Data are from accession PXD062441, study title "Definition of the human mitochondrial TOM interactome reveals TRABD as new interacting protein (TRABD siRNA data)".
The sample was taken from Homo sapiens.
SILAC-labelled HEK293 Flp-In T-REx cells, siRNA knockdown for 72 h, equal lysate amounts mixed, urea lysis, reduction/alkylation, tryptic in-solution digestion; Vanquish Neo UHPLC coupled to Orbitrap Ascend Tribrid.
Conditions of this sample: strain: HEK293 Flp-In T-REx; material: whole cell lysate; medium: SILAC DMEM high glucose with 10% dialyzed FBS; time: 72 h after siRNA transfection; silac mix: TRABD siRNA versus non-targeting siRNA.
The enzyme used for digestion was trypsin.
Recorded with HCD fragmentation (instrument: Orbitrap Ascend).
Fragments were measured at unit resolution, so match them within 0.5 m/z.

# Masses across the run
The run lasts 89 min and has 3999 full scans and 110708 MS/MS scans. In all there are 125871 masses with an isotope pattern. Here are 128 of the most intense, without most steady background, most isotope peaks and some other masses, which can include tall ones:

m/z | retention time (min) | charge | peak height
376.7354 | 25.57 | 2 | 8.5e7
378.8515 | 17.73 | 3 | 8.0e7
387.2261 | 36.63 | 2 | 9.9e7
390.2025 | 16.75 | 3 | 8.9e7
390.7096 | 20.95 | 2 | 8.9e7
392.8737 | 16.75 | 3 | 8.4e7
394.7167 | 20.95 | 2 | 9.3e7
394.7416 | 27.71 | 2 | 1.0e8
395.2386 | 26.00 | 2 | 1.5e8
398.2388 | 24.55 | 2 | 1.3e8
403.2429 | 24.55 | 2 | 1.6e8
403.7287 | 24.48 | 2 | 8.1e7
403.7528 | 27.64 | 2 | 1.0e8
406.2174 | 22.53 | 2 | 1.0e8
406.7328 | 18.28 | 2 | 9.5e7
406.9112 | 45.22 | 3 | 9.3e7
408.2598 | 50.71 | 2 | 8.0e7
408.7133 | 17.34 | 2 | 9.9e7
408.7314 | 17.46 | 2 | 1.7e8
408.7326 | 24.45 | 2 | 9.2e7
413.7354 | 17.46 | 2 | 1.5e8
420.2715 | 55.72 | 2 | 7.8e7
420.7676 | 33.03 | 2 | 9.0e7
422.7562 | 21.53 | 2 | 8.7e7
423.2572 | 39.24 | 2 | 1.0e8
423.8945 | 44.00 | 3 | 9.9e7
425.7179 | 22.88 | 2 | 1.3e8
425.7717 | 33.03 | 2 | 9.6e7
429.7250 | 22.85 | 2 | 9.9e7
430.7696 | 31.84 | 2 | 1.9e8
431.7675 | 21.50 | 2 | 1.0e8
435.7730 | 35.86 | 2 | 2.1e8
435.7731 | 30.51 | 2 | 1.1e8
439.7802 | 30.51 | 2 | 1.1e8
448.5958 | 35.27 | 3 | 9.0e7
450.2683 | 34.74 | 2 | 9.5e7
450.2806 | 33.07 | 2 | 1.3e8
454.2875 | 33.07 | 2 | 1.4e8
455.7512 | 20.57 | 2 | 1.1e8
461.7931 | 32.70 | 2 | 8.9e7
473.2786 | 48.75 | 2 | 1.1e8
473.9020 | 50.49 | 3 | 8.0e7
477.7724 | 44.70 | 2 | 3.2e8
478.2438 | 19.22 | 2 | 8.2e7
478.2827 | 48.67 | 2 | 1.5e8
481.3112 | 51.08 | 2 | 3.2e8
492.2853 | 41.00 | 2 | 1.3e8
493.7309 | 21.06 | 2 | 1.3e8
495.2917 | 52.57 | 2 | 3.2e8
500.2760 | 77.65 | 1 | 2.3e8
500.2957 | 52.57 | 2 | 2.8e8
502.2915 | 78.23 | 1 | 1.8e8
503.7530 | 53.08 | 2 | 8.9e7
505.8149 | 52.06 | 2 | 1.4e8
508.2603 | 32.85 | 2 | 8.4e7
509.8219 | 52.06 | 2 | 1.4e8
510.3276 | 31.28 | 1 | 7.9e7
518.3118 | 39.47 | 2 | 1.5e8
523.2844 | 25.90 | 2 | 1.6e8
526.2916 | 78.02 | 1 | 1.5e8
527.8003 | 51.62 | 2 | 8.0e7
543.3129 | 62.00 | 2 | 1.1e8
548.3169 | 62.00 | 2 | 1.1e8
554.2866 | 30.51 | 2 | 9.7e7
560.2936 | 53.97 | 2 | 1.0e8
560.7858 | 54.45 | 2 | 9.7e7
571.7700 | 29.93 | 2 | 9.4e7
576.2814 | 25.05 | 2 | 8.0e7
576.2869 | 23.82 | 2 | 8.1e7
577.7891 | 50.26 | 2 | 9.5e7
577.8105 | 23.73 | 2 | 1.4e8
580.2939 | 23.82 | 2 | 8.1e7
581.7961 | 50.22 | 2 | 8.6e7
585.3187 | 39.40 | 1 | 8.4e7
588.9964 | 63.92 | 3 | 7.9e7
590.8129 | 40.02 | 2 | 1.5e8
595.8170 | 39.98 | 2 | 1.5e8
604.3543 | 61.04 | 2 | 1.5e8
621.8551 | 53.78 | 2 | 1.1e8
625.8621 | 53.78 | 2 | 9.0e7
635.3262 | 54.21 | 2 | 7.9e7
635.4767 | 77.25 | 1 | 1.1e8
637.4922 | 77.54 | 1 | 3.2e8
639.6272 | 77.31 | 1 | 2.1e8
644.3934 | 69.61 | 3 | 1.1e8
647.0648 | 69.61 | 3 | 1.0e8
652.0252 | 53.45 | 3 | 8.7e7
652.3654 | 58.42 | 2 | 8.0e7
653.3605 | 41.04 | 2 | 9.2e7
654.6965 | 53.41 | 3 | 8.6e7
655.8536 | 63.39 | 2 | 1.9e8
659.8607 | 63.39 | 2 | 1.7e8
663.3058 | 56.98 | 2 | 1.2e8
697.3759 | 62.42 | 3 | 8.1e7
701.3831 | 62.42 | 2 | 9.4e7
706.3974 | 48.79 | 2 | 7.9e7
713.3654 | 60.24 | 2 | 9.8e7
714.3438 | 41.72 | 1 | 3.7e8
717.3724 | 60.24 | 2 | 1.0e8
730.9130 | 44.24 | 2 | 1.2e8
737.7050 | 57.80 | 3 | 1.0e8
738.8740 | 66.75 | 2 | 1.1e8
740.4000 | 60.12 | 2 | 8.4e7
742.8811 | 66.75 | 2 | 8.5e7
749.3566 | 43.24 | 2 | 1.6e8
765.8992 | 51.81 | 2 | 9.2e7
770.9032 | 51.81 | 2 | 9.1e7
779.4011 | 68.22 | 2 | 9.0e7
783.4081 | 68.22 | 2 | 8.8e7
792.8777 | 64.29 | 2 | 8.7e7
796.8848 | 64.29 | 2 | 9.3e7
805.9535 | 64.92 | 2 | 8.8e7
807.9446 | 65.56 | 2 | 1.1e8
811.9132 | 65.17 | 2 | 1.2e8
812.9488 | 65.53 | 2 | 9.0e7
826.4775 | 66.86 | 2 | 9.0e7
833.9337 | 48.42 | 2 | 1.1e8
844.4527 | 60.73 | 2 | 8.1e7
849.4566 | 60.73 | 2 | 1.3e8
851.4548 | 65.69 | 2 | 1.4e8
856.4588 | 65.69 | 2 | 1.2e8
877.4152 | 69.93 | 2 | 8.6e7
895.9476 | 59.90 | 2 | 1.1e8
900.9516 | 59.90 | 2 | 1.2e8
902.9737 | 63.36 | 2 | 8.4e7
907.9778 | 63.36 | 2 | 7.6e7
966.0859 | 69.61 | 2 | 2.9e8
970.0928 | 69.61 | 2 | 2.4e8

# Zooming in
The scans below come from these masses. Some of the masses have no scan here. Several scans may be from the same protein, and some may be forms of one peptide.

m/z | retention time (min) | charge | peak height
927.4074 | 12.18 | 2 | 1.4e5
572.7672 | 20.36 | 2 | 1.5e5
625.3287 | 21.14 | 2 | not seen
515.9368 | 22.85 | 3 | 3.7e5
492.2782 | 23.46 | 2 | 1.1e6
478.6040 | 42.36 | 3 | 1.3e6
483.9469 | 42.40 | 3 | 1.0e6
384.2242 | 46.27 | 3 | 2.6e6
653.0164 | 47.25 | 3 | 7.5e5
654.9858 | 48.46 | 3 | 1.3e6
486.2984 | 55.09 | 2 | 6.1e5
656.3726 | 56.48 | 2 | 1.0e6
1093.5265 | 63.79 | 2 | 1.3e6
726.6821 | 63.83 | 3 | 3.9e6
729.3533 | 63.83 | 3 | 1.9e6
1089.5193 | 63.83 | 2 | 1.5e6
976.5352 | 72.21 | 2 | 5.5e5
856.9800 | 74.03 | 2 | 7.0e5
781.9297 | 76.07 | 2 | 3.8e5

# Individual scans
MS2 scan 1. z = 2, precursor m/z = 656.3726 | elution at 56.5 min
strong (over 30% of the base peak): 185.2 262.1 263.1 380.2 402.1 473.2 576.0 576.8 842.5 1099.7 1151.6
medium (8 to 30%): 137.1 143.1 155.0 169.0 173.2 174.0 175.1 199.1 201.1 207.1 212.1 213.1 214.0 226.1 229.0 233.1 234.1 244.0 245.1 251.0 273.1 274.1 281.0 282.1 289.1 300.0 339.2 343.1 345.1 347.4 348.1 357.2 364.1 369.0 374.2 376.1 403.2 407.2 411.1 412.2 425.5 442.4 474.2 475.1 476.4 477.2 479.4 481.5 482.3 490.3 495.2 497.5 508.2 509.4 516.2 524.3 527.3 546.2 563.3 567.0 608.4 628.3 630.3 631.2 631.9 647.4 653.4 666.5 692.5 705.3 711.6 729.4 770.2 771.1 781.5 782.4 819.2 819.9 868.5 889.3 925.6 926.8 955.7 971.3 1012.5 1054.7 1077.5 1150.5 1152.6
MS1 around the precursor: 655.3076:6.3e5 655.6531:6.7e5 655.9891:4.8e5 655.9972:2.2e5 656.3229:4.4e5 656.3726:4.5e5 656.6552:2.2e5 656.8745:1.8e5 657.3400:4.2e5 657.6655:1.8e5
Putative peptide: VLSGISFEVPAGK(+8)
ID confidence: high
Protein: Iron-sulfur clusters transporter ABCB7, mitochondrial (ABCB7, O75027)
What each peak is: 212.1 y2; 380.2 y4; 479.4 y5; 608.4 y6; 842.5 y8; 955.7 y9; 1012.5 y10; 1099.7 y11; 213.1 b2; 357.2 b4; 282.1 b3-H2O; 339.2 b4-H2O; 185.2 a2; 647.4 precursor-H2O(2+)

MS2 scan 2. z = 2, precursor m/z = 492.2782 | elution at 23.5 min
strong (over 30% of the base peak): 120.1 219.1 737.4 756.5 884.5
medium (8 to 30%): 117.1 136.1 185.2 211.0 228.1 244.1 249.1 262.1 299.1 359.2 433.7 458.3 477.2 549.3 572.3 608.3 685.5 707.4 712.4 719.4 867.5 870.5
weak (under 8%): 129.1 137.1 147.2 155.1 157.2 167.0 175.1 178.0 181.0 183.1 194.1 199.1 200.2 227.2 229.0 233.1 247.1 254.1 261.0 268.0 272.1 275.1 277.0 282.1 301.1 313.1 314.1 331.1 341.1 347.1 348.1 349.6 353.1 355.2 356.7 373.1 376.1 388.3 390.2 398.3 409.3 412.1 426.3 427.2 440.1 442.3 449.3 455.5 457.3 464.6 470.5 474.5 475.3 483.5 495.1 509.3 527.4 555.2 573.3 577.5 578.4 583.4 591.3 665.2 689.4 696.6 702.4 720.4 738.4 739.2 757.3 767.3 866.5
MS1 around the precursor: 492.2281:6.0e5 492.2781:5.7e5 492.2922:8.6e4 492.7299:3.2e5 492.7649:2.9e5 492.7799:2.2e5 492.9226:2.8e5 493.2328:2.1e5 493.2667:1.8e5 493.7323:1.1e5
Putative peptide: VQAINVSSR(+10)
ID confidence: high
Protein: EF-hand domain-containing protein D2 (EFHD2, Q96C19)
What each peak is: 185.2 y1; 272.1 y2; 359.2 y3; 458.3 y4; 572.3 y5; 685.5 y6; 756.5 y7; 884.5 y8; 228.1 b2; 299.1 b3; 712.4 b7; 555.2 y5-NH3; 866.5 y8-H2O; 867.5 y8-NH3; 433.7 y8-H2O(2+); 211.0 b2-NH3; 282.1 b3-NH3; 509.3 b5-NH3; 608.3 b6-NH3; 573.3 y5+i

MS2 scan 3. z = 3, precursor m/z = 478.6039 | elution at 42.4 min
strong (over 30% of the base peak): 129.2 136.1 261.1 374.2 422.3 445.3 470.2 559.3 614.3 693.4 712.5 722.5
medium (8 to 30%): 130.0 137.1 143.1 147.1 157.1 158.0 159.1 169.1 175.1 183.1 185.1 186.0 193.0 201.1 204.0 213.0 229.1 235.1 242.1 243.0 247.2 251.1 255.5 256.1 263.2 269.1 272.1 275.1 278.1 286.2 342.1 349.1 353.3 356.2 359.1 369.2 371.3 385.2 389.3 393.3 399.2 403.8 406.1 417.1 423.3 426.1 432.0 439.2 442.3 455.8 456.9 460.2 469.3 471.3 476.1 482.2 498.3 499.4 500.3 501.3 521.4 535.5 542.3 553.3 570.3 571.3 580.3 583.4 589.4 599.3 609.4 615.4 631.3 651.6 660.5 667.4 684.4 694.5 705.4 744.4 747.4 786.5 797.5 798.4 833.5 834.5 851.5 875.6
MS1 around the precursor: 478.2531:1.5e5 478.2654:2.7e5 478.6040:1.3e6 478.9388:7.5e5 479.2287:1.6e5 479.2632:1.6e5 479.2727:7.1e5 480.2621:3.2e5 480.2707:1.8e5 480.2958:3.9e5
Putative peptide: LKEVLEYNAIGGK
ID confidence: high
Protein: Farnesyl pyrophosphate synthase (FDPS, P14324)
What each peak is: 147.1 y1; 204.0 y2; 261.1 y3; 374.2 y4; 445.3 y5; 559.3 y6; 722.5 y7; 851.5 y8; 371.3 b3; 470.2 b4; 583.4 b5; 712.5 b6; 875.6 b7; 136.1 imm Y; 471.3 b4+i

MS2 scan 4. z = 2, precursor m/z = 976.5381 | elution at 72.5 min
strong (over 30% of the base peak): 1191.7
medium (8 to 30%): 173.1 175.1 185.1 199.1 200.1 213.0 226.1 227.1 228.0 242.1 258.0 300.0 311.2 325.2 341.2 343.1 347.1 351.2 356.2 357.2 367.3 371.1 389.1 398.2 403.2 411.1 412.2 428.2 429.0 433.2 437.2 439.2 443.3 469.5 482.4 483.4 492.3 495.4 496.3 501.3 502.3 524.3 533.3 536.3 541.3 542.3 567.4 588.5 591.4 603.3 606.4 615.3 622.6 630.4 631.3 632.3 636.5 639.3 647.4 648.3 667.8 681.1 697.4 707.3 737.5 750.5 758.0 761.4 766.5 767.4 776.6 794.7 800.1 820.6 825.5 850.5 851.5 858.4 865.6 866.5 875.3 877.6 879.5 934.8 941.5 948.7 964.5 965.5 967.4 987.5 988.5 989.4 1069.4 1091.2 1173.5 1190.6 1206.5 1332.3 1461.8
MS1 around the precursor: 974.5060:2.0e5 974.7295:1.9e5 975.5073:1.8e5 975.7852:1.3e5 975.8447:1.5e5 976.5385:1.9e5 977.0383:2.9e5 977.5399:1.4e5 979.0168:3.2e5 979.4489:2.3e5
Putative peptide: LQEYNIPGVIQSVIGWK(+8)
ID confidence: high
Protein: Phosphatidate cytidylyltransferase 2 (CDS2, O95674)
What each peak is: 341.2 y2; 398.2 y3; 697.4 y6; 825.5 y7; 1191.7 y11; 242.1 b2; 371.1 b3; 648.3 b5; 761.4 b6; 858.4 b7; 631.3 b5-NH3

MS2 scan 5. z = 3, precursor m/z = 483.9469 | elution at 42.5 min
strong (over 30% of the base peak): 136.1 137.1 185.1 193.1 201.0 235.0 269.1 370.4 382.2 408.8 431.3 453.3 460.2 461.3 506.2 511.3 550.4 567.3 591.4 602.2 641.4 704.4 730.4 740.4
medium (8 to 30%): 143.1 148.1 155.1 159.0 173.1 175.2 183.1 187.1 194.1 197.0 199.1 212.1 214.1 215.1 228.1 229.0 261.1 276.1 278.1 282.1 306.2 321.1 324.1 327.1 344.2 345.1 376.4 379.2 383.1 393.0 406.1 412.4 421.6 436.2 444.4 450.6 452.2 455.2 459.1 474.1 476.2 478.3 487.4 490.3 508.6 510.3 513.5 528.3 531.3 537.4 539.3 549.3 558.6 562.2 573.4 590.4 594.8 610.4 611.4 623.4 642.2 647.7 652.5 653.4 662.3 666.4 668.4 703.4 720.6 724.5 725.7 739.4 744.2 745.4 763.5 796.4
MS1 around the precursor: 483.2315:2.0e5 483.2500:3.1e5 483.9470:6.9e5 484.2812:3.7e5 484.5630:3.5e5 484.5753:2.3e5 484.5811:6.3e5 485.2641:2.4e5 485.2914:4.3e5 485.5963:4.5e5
Putative peptide: LK(+8)EVLEYNAIGGK(+8)
ID confidence: high
Protein: Farnesyl pyrophosphate synthase (FDPS, P14324)
What each peak is: 155.1 y1; 212.1 y2; 269.1 y3; 382.2 y4; 453.3 y5; 567.3 y6; 730.4 y7; 379.2 b3; 478.3 b4; 436.2 y5-NH3; 460.2 b4-H2O; 573.4 b5-H2O; 591.4 b5 or b10(2+); 136.1 imm Y

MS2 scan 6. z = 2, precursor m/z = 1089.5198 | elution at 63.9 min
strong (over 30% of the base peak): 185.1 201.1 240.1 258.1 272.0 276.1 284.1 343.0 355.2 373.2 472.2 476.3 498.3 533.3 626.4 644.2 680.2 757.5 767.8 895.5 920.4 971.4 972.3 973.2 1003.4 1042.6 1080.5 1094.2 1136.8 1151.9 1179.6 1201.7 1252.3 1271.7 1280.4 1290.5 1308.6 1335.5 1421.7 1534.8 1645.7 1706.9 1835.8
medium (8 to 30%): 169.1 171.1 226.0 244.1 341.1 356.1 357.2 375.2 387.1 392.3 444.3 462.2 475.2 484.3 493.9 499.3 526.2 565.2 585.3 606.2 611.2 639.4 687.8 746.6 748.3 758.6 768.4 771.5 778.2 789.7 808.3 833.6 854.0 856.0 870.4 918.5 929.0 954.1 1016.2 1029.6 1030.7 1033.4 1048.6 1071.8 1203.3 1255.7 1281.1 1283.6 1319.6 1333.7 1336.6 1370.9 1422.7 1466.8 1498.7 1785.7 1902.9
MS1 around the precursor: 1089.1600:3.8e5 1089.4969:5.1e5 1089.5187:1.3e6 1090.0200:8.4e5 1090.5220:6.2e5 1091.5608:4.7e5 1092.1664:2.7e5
Putative peptide: GDVAEGDLIEHFSQFGTVEK
ID confidence: high
Protein: Heterogeneous nuclear ribonucleoprotein A0 (HNRNPA0, Q13151)
What each peak is: 276.1 y2; 375.2 y3; 476.3 y4; 533.3 y5; 808.3 y7; 895.5 y8; 1042.6 y9; 1179.6 y10; 1308.6 y11; 1421.7 y12; 1534.8 y13; 768.4 y13(2+); 1706.9 y15; 854.0 y15(2+); 1835.8 y16; 918.5 y16(2+); 954.1 y17(2+); 1003.4 y18(2+); 272.0 b3; 343.0 b4; 472.2 b5; 644.2 b7; 757.5 b8; 870.4 b9; 1283.6 b12; 1498.7 b14; 1645.7 b15; 1902.9 b18; 244.1 a3; 1080.5 precursor-H2O(2+); 758.6 b8+i; 1422.7 y12+i

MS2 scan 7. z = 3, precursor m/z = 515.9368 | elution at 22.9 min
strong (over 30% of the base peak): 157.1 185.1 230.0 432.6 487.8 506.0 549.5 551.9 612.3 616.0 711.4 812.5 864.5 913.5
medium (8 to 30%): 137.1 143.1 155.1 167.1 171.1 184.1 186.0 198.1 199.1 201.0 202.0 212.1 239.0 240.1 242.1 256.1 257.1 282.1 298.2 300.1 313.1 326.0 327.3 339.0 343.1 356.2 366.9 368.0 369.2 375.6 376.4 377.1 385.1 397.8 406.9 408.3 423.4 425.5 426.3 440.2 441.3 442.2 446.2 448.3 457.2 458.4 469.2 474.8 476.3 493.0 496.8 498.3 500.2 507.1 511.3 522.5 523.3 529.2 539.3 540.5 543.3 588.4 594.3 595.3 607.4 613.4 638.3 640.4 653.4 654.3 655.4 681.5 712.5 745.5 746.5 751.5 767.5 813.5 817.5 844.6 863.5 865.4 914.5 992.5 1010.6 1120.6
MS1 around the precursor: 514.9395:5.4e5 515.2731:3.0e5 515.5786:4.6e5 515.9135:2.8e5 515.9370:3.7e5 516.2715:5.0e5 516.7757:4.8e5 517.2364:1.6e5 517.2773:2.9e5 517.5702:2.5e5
Putative peptide: ALLQQQPEDDSK(+8)R(+10)
ID confidence: high
Protein: Signal recognition particle subunit SRP68 (SRP68, Q9UHB9)
What each peak is: 408.3 y3; 523.3 y4; 638.3 y5; 767.5 y6; 864.5 y7; 432.6 y7(2+); 992.5 y8; 496.8 y8(2+); 1120.6 y9; 298.2 b3; 426.3 b4; 157.1 a2; 167.1 b2-H2O or y1-H2O; 185.1 y1 or b2; 681.5 y11(2+) or b12(2+); 865.4 y7+i

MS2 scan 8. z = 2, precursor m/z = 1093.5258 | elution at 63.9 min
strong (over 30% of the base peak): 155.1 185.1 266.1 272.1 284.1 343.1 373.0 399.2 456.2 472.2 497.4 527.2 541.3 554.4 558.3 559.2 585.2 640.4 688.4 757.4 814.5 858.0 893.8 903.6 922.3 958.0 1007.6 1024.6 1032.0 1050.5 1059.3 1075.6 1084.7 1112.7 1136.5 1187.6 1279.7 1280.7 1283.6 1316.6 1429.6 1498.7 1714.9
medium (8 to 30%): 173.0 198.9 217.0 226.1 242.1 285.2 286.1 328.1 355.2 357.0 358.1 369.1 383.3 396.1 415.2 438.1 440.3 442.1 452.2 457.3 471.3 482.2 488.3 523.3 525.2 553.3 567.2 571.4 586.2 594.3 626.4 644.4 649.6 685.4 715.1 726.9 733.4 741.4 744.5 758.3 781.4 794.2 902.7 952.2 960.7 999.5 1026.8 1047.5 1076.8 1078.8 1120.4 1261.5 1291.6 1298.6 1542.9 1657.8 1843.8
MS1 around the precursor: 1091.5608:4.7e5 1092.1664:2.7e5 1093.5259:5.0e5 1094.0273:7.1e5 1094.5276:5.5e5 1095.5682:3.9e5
Relative to scan 6, the neutral mass is about 8.01 Da heavier. The peaks in common include that scan's b3, b4, b5, b8, b12 and b14. Moved by the same mass: that scan's y2 to 284.1, y3 to 383.3, y5 to 541.3, y8 to 903.6, y9 to 1050.5.
Putative peptide: GDVAEGDLIEHFSQFGTVEK(+8)
ID confidence: high
Protein: Heterogeneous nuclear ribonucleoprotein A0 (HNRNPA0, Q13151)
What each peak is: 284.1 y2; 383.3 y3; 541.3 y5; 688.4 y6; 903.6 y8; 1050.5 y9; 1187.6 y10; 594.3 y10(2+); 1316.6 y11; 1429.6 y12; 1542.9 y13; 1657.8 y14; 1714.9 y15; 858.0 y15(2+); 1843.8 y16; 958.0 y17(2+); 1007.6 y18(2+); 173.0 b2; 272.1 b3; 343.1 b4; 472.2 b5; 757.4 b8; 999.5 b10; 1136.5 b11; 1283.6 b12; 1498.7 b14; 523.3 y5-H2O; 626.4 b7-H2O; 155.1 y1 or b2-H2O; 1084.7 precursor-H2O(2+); 758.3 b8+i

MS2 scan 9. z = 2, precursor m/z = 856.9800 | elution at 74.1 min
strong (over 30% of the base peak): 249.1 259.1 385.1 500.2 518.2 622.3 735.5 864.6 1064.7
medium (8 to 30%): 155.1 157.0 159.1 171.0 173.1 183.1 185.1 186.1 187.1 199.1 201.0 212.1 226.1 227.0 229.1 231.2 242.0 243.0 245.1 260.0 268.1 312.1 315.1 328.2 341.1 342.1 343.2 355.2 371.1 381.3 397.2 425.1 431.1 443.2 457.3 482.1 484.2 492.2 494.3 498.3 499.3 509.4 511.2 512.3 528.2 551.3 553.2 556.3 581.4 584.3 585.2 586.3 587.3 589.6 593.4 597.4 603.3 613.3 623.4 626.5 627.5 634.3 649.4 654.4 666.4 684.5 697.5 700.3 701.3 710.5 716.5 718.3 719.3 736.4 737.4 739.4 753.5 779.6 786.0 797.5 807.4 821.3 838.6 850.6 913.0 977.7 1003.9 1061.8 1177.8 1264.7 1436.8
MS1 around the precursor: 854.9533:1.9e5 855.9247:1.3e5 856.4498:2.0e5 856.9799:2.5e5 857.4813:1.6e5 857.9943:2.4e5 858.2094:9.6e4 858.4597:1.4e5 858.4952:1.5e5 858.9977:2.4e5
Putative peptide: EFGDSLSLEILQIIK(+8)
ID confidence: high
Protein: Signal recognition particle subunit SRP68 (SRP68, Q9UHB9)
What each peak is: 155.1 y1; 268.1 y2; 381.3 y3; 509.4 y4; 622.3 y5; 735.5 y6; 864.6 y7; 977.7 y8; 1064.7 y9; 1177.8 y10; 1264.7 y11; 1436.8 y13; 649.4 b6; 259.1 b2-H2O; 431.1 b4-H2O; 518.2 b5-H2O; 718.3 b7-H2O; 249.1 a2; 623.4 y5+i

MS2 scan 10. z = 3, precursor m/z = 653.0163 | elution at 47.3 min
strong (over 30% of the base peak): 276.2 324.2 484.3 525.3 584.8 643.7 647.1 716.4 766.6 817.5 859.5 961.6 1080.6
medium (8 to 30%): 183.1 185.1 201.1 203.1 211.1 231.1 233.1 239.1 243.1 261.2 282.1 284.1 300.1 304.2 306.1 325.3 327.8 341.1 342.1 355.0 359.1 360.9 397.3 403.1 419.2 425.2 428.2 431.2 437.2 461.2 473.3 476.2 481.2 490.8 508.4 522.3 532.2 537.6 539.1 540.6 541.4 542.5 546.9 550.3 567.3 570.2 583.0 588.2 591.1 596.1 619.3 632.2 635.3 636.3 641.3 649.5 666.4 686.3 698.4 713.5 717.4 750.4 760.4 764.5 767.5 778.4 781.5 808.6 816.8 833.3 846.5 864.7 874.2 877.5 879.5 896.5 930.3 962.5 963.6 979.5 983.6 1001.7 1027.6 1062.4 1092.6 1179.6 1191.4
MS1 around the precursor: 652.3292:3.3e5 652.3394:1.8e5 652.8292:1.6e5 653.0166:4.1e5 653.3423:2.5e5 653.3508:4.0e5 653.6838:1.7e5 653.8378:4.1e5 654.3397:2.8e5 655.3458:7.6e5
Putative peptide: EVLGEHIVPSDQQQIVR(+10)
ID confidence: high
Protein: Probable RNA-binding protein EIF1AD (EIF1AD, Q8N9N8)
What each peak is: 185.1 y1; 284.1 y2; 397.3 y3; 525.3 y4; 781.5 y6; 896.5 y7; 983.6 y8; 1080.6 y9; 1179.6 y10; 808.6 y14(2+); 778.4 b7; 877.5 b8; 211.1 b2-H2O; 760.4 b7-H2O; 201.1 a2

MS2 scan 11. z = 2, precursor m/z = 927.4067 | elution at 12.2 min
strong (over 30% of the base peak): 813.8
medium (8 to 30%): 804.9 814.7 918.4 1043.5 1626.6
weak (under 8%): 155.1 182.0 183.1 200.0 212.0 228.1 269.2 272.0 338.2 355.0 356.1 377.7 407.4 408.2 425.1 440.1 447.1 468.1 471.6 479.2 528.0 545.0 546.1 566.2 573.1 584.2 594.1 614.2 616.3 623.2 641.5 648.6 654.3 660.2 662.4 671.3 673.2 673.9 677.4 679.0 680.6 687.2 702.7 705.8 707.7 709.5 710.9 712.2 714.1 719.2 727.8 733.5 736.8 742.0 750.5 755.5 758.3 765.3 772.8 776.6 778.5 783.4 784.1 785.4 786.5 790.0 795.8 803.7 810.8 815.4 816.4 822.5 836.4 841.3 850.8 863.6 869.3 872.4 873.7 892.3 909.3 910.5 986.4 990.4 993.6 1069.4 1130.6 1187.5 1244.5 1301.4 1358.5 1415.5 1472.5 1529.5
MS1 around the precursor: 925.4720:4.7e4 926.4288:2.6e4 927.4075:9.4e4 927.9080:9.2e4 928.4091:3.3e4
Putative peptide: QVPGGGGGGGSGGGGGSGGGGSGGGR(+10)
ID confidence: high
Protein: Signal recognition particle subunit SRP68 (SRP68, Q9UHB9)
What each peak is: 671.3 y9; 758.3 y10; 872.4 y12; 986.4 y14; 1043.5 y15; 1130.6 y16; 1244.5 y18; 1301.4 y19; 1358.5 y20; 1415.5 y21; 1472.5 y22; 736.8 y22(2+); 1529.5 y23; 765.3 y23(2+); 1626.6 y24; 813.8 y24(2+); 863.6 y25(2+); 654.3 y9-NH3; 727.8 y22-H2O(2+); 804.9 y24-H2O(2+); 200.0 a2; 783.4 a11; 918.4 precursor-H2O(2+)

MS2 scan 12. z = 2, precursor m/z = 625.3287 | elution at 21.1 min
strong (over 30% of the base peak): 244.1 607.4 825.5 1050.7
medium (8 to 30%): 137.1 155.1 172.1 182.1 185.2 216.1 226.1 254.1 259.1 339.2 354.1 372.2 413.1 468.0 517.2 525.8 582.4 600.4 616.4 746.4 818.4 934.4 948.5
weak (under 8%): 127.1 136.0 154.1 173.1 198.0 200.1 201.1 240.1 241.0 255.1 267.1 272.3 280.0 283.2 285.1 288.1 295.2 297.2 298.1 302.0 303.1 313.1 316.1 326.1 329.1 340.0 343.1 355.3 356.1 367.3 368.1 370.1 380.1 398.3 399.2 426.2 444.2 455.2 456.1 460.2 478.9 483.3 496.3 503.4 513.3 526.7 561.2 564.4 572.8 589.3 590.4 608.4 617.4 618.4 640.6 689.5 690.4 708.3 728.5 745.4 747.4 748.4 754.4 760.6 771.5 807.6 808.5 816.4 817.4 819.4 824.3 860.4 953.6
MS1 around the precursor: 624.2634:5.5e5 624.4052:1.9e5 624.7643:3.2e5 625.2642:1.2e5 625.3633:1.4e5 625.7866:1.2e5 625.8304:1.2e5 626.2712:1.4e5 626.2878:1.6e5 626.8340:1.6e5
Putative peptide: QAPQPQSSLQR(+10)
ID confidence: high
Protein: Transcriptional repressor p66-beta (GATAD2B, Q8WXI9)
What each peak is: 185.2 y1; 313.1 y2; 426.2 y3; 513.3 y4; 600.4 y5; 728.5 y6; 825.5 y7; 413.1 y7(2+); 953.6 y8; 1050.7 y9; 525.8 y9(2+); 200.1 b2; 297.2 b3; 824.3 b8; 295.2 y2-H2O; 496.3 y4-NH3; 582.4 y5-H2O; 182.1 b2-H2O; 172.1 a2; 616.4 precursor-H2O(2+)

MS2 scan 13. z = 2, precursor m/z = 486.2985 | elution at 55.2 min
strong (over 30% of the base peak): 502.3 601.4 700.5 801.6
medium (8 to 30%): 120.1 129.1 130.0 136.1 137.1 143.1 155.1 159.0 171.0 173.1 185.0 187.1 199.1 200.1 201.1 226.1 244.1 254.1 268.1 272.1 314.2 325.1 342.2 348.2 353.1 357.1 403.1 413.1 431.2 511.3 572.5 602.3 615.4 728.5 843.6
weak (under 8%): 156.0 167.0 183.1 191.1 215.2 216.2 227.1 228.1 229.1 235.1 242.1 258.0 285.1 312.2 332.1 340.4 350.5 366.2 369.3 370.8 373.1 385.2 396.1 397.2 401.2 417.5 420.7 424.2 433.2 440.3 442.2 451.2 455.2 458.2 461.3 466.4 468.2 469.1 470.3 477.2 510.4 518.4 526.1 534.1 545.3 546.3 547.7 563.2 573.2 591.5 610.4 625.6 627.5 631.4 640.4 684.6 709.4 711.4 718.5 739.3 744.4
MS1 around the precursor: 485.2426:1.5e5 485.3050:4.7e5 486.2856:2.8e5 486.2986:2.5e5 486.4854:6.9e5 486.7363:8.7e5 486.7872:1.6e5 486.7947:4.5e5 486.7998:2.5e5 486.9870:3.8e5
Putative peptide: GLTVVVAFR(+10)
ID confidence: high
Protein: Farnesyl pyrophosphate synthase (FDPS, P14324)
What each peak is: 185.0 y1; 332.1 y2; 403.1 y3; 502.3 y4; 601.4 y5; 700.5 y6; 801.6 y7; 171.0 b2; 272.1 b3; 640.4 b7; 167.0 y1-H2O; 314.2 y2-H2O; 385.2 y3-H2O; 254.1 b3-H2O; 353.1 b4-H2O; 143.1 a2; 244.1 a3; 120.1 imm F; 602.3 y5+i

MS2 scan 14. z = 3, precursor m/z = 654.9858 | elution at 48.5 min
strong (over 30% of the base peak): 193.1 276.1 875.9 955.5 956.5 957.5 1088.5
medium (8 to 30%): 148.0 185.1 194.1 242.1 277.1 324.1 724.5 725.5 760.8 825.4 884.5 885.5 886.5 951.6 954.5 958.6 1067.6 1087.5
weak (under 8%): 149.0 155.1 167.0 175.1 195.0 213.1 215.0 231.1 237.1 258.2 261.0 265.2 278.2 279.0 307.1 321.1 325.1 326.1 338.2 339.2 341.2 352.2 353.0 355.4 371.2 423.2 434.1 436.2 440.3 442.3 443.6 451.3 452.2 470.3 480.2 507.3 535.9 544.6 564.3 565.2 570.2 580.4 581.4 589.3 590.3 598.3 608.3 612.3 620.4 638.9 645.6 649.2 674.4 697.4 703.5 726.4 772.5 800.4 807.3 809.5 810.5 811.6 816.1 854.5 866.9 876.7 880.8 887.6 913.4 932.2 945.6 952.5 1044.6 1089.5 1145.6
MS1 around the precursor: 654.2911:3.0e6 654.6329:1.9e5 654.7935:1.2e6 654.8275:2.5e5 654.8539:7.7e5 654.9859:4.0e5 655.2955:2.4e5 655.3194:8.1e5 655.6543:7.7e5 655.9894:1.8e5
Putative peptide: VLTEDEMGHPEIGDAIAR(+10)
ID confidence: high
Protein: Farnesyl pyrophosphate synthase (FDPS, P14324)
What each peak is: 185.1 y1; 440.3 y4; 612.3 y6; 725.5 y7; 951.6 y9; 1088.5 y10; 1145.6 y11; 760.8 y14(2+); 825.4 y15(2+); 875.9 y16(2+); 213.1 b2; 952.5 y9+i; 1089.5 y10+i

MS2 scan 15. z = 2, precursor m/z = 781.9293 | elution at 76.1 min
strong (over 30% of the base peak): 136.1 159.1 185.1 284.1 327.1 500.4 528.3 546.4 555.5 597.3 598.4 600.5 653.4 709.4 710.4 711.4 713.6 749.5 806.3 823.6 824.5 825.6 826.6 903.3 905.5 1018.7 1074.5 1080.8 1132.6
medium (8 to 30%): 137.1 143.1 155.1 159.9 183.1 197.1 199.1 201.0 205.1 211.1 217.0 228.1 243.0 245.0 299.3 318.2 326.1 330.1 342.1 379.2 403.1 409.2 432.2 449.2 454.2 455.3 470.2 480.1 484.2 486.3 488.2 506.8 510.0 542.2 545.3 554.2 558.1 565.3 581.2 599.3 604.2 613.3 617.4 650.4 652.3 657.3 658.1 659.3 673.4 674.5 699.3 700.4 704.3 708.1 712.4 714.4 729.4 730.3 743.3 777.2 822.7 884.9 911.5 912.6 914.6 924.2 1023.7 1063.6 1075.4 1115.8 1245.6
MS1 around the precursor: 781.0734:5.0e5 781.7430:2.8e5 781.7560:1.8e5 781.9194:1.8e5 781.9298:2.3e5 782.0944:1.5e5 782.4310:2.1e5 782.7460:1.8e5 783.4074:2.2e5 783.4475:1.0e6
Putative peptide: FGLLNIVMEPFFK(+8)
ID confidence: high
Protein: Dihydroxyacetone phosphate acyltransferase (GNPAT, O15228)
What each peak is: 155.1 y1; 449.2 y3; 546.4 y4; 806.3 y6; 905.5 y7; 1018.7 y8; 510.0 y8(2+); 1132.6 y9; 1245.6 y10; 205.1 b2; 318.2 b3; 545.3 b5; 284.1 y2-H2O; 528.3 y4-H2O or b5-NH3

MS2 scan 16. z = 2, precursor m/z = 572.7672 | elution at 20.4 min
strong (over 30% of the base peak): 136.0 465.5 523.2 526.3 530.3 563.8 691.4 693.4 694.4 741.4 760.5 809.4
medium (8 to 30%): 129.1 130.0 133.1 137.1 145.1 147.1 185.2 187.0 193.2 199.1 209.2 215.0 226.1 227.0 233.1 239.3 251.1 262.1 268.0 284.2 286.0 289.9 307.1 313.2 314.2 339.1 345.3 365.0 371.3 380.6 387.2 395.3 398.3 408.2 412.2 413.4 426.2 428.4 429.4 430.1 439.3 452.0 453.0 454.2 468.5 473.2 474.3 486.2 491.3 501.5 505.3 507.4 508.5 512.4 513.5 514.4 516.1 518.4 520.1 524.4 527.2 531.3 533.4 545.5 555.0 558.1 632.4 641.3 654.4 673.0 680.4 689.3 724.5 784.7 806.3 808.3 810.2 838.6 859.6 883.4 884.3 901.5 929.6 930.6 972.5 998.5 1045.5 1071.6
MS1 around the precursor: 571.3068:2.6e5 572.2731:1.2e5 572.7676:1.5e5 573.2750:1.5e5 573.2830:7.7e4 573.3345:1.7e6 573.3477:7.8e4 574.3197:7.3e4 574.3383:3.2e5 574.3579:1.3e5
Putative peptide: QDC(cam)SQLVER(+10)
ID confidence: high
Protein: E3 ubiquitin-protein ligase HECTD1 (HECTD1, Q9ULT8)
What each peak is: 185.2 y1; 314.2 y2; 526.3 y4; 654.4 y5; 741.4 y6; 371.3 y6(2+); 901.5 y7; 883.4 y7-H2O; 998.5 y8-H2O; 226.1 b2-H2O; 227.0 b2-NH3; 387.2 b3-NH3; 563.8 precursor-H2O(2+); 527.2 y4+i

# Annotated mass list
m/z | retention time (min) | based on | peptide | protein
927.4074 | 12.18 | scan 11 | QVPGGGGGGGSGGGGGSGGGGSGGGR(+10) | SRP68
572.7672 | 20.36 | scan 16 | QDC(cam)SQLVER(+10) | HECTD1
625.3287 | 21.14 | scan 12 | QAPQPQSSLQR(+10) | GATAD2B
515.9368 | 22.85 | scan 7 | ALLQQQPEDDSK(+8)R(+10) | SRP68
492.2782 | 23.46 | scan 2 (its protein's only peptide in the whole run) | VQAINVSSR(+10) | EFHD2 (rests on one peptide)
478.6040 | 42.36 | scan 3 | LKEVLEYNAIGGK | FDPS
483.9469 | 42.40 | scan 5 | LK(+8)EVLEYNAIGGK(+8) | FDPS
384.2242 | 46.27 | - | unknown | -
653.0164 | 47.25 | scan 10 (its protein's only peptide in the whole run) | EVLGEHIVPSDQQQIVR(+10) | EIF1AD (rests on one peptide)
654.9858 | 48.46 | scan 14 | VLTEDEMGHPEIGDAIAR(+10) | FDPS
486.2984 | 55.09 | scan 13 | GLTVVVAFR(+10) | FDPS
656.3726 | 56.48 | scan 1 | VLSGISFEVPAGK(+8) | ABCB7
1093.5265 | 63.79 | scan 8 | GDVAEGDLIEHFSQFGTVEK(+8) | HNRNPA0
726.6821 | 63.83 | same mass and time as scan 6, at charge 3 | GDVAEGDLIEHFSQFGTVEK | HNRNPA0
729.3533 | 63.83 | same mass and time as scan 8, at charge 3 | GDVAEGDLIEHFSQFGTVEK(+8) | HNRNPA0
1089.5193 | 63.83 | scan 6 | GDVAEGDLIEHFSQFGTVEK | HNRNPA0
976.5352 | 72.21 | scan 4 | LQEYNIPGVIQSVIGWK(+8) | CDS2
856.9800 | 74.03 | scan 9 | EFGDSLSLEILQIIK(+8) | SRP68
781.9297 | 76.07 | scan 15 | FGLLNIVMEPFFK(+8) | GNPAT

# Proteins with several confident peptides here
- Scans 3, 5, 13 and 14: 3 peptides of Farnesyl pyrophosphate synthase (FDPS, P14324). These scans cover residues 93-123 and 127-135 of its 419 residues.
- Scans 7, 9 and 11: 3 peptides of Signal recognition particle subunit SRP68 (SRP68, Q9UHB9). These scans cover residues 6-31, 53-67 and 405-417 of its 627 residues.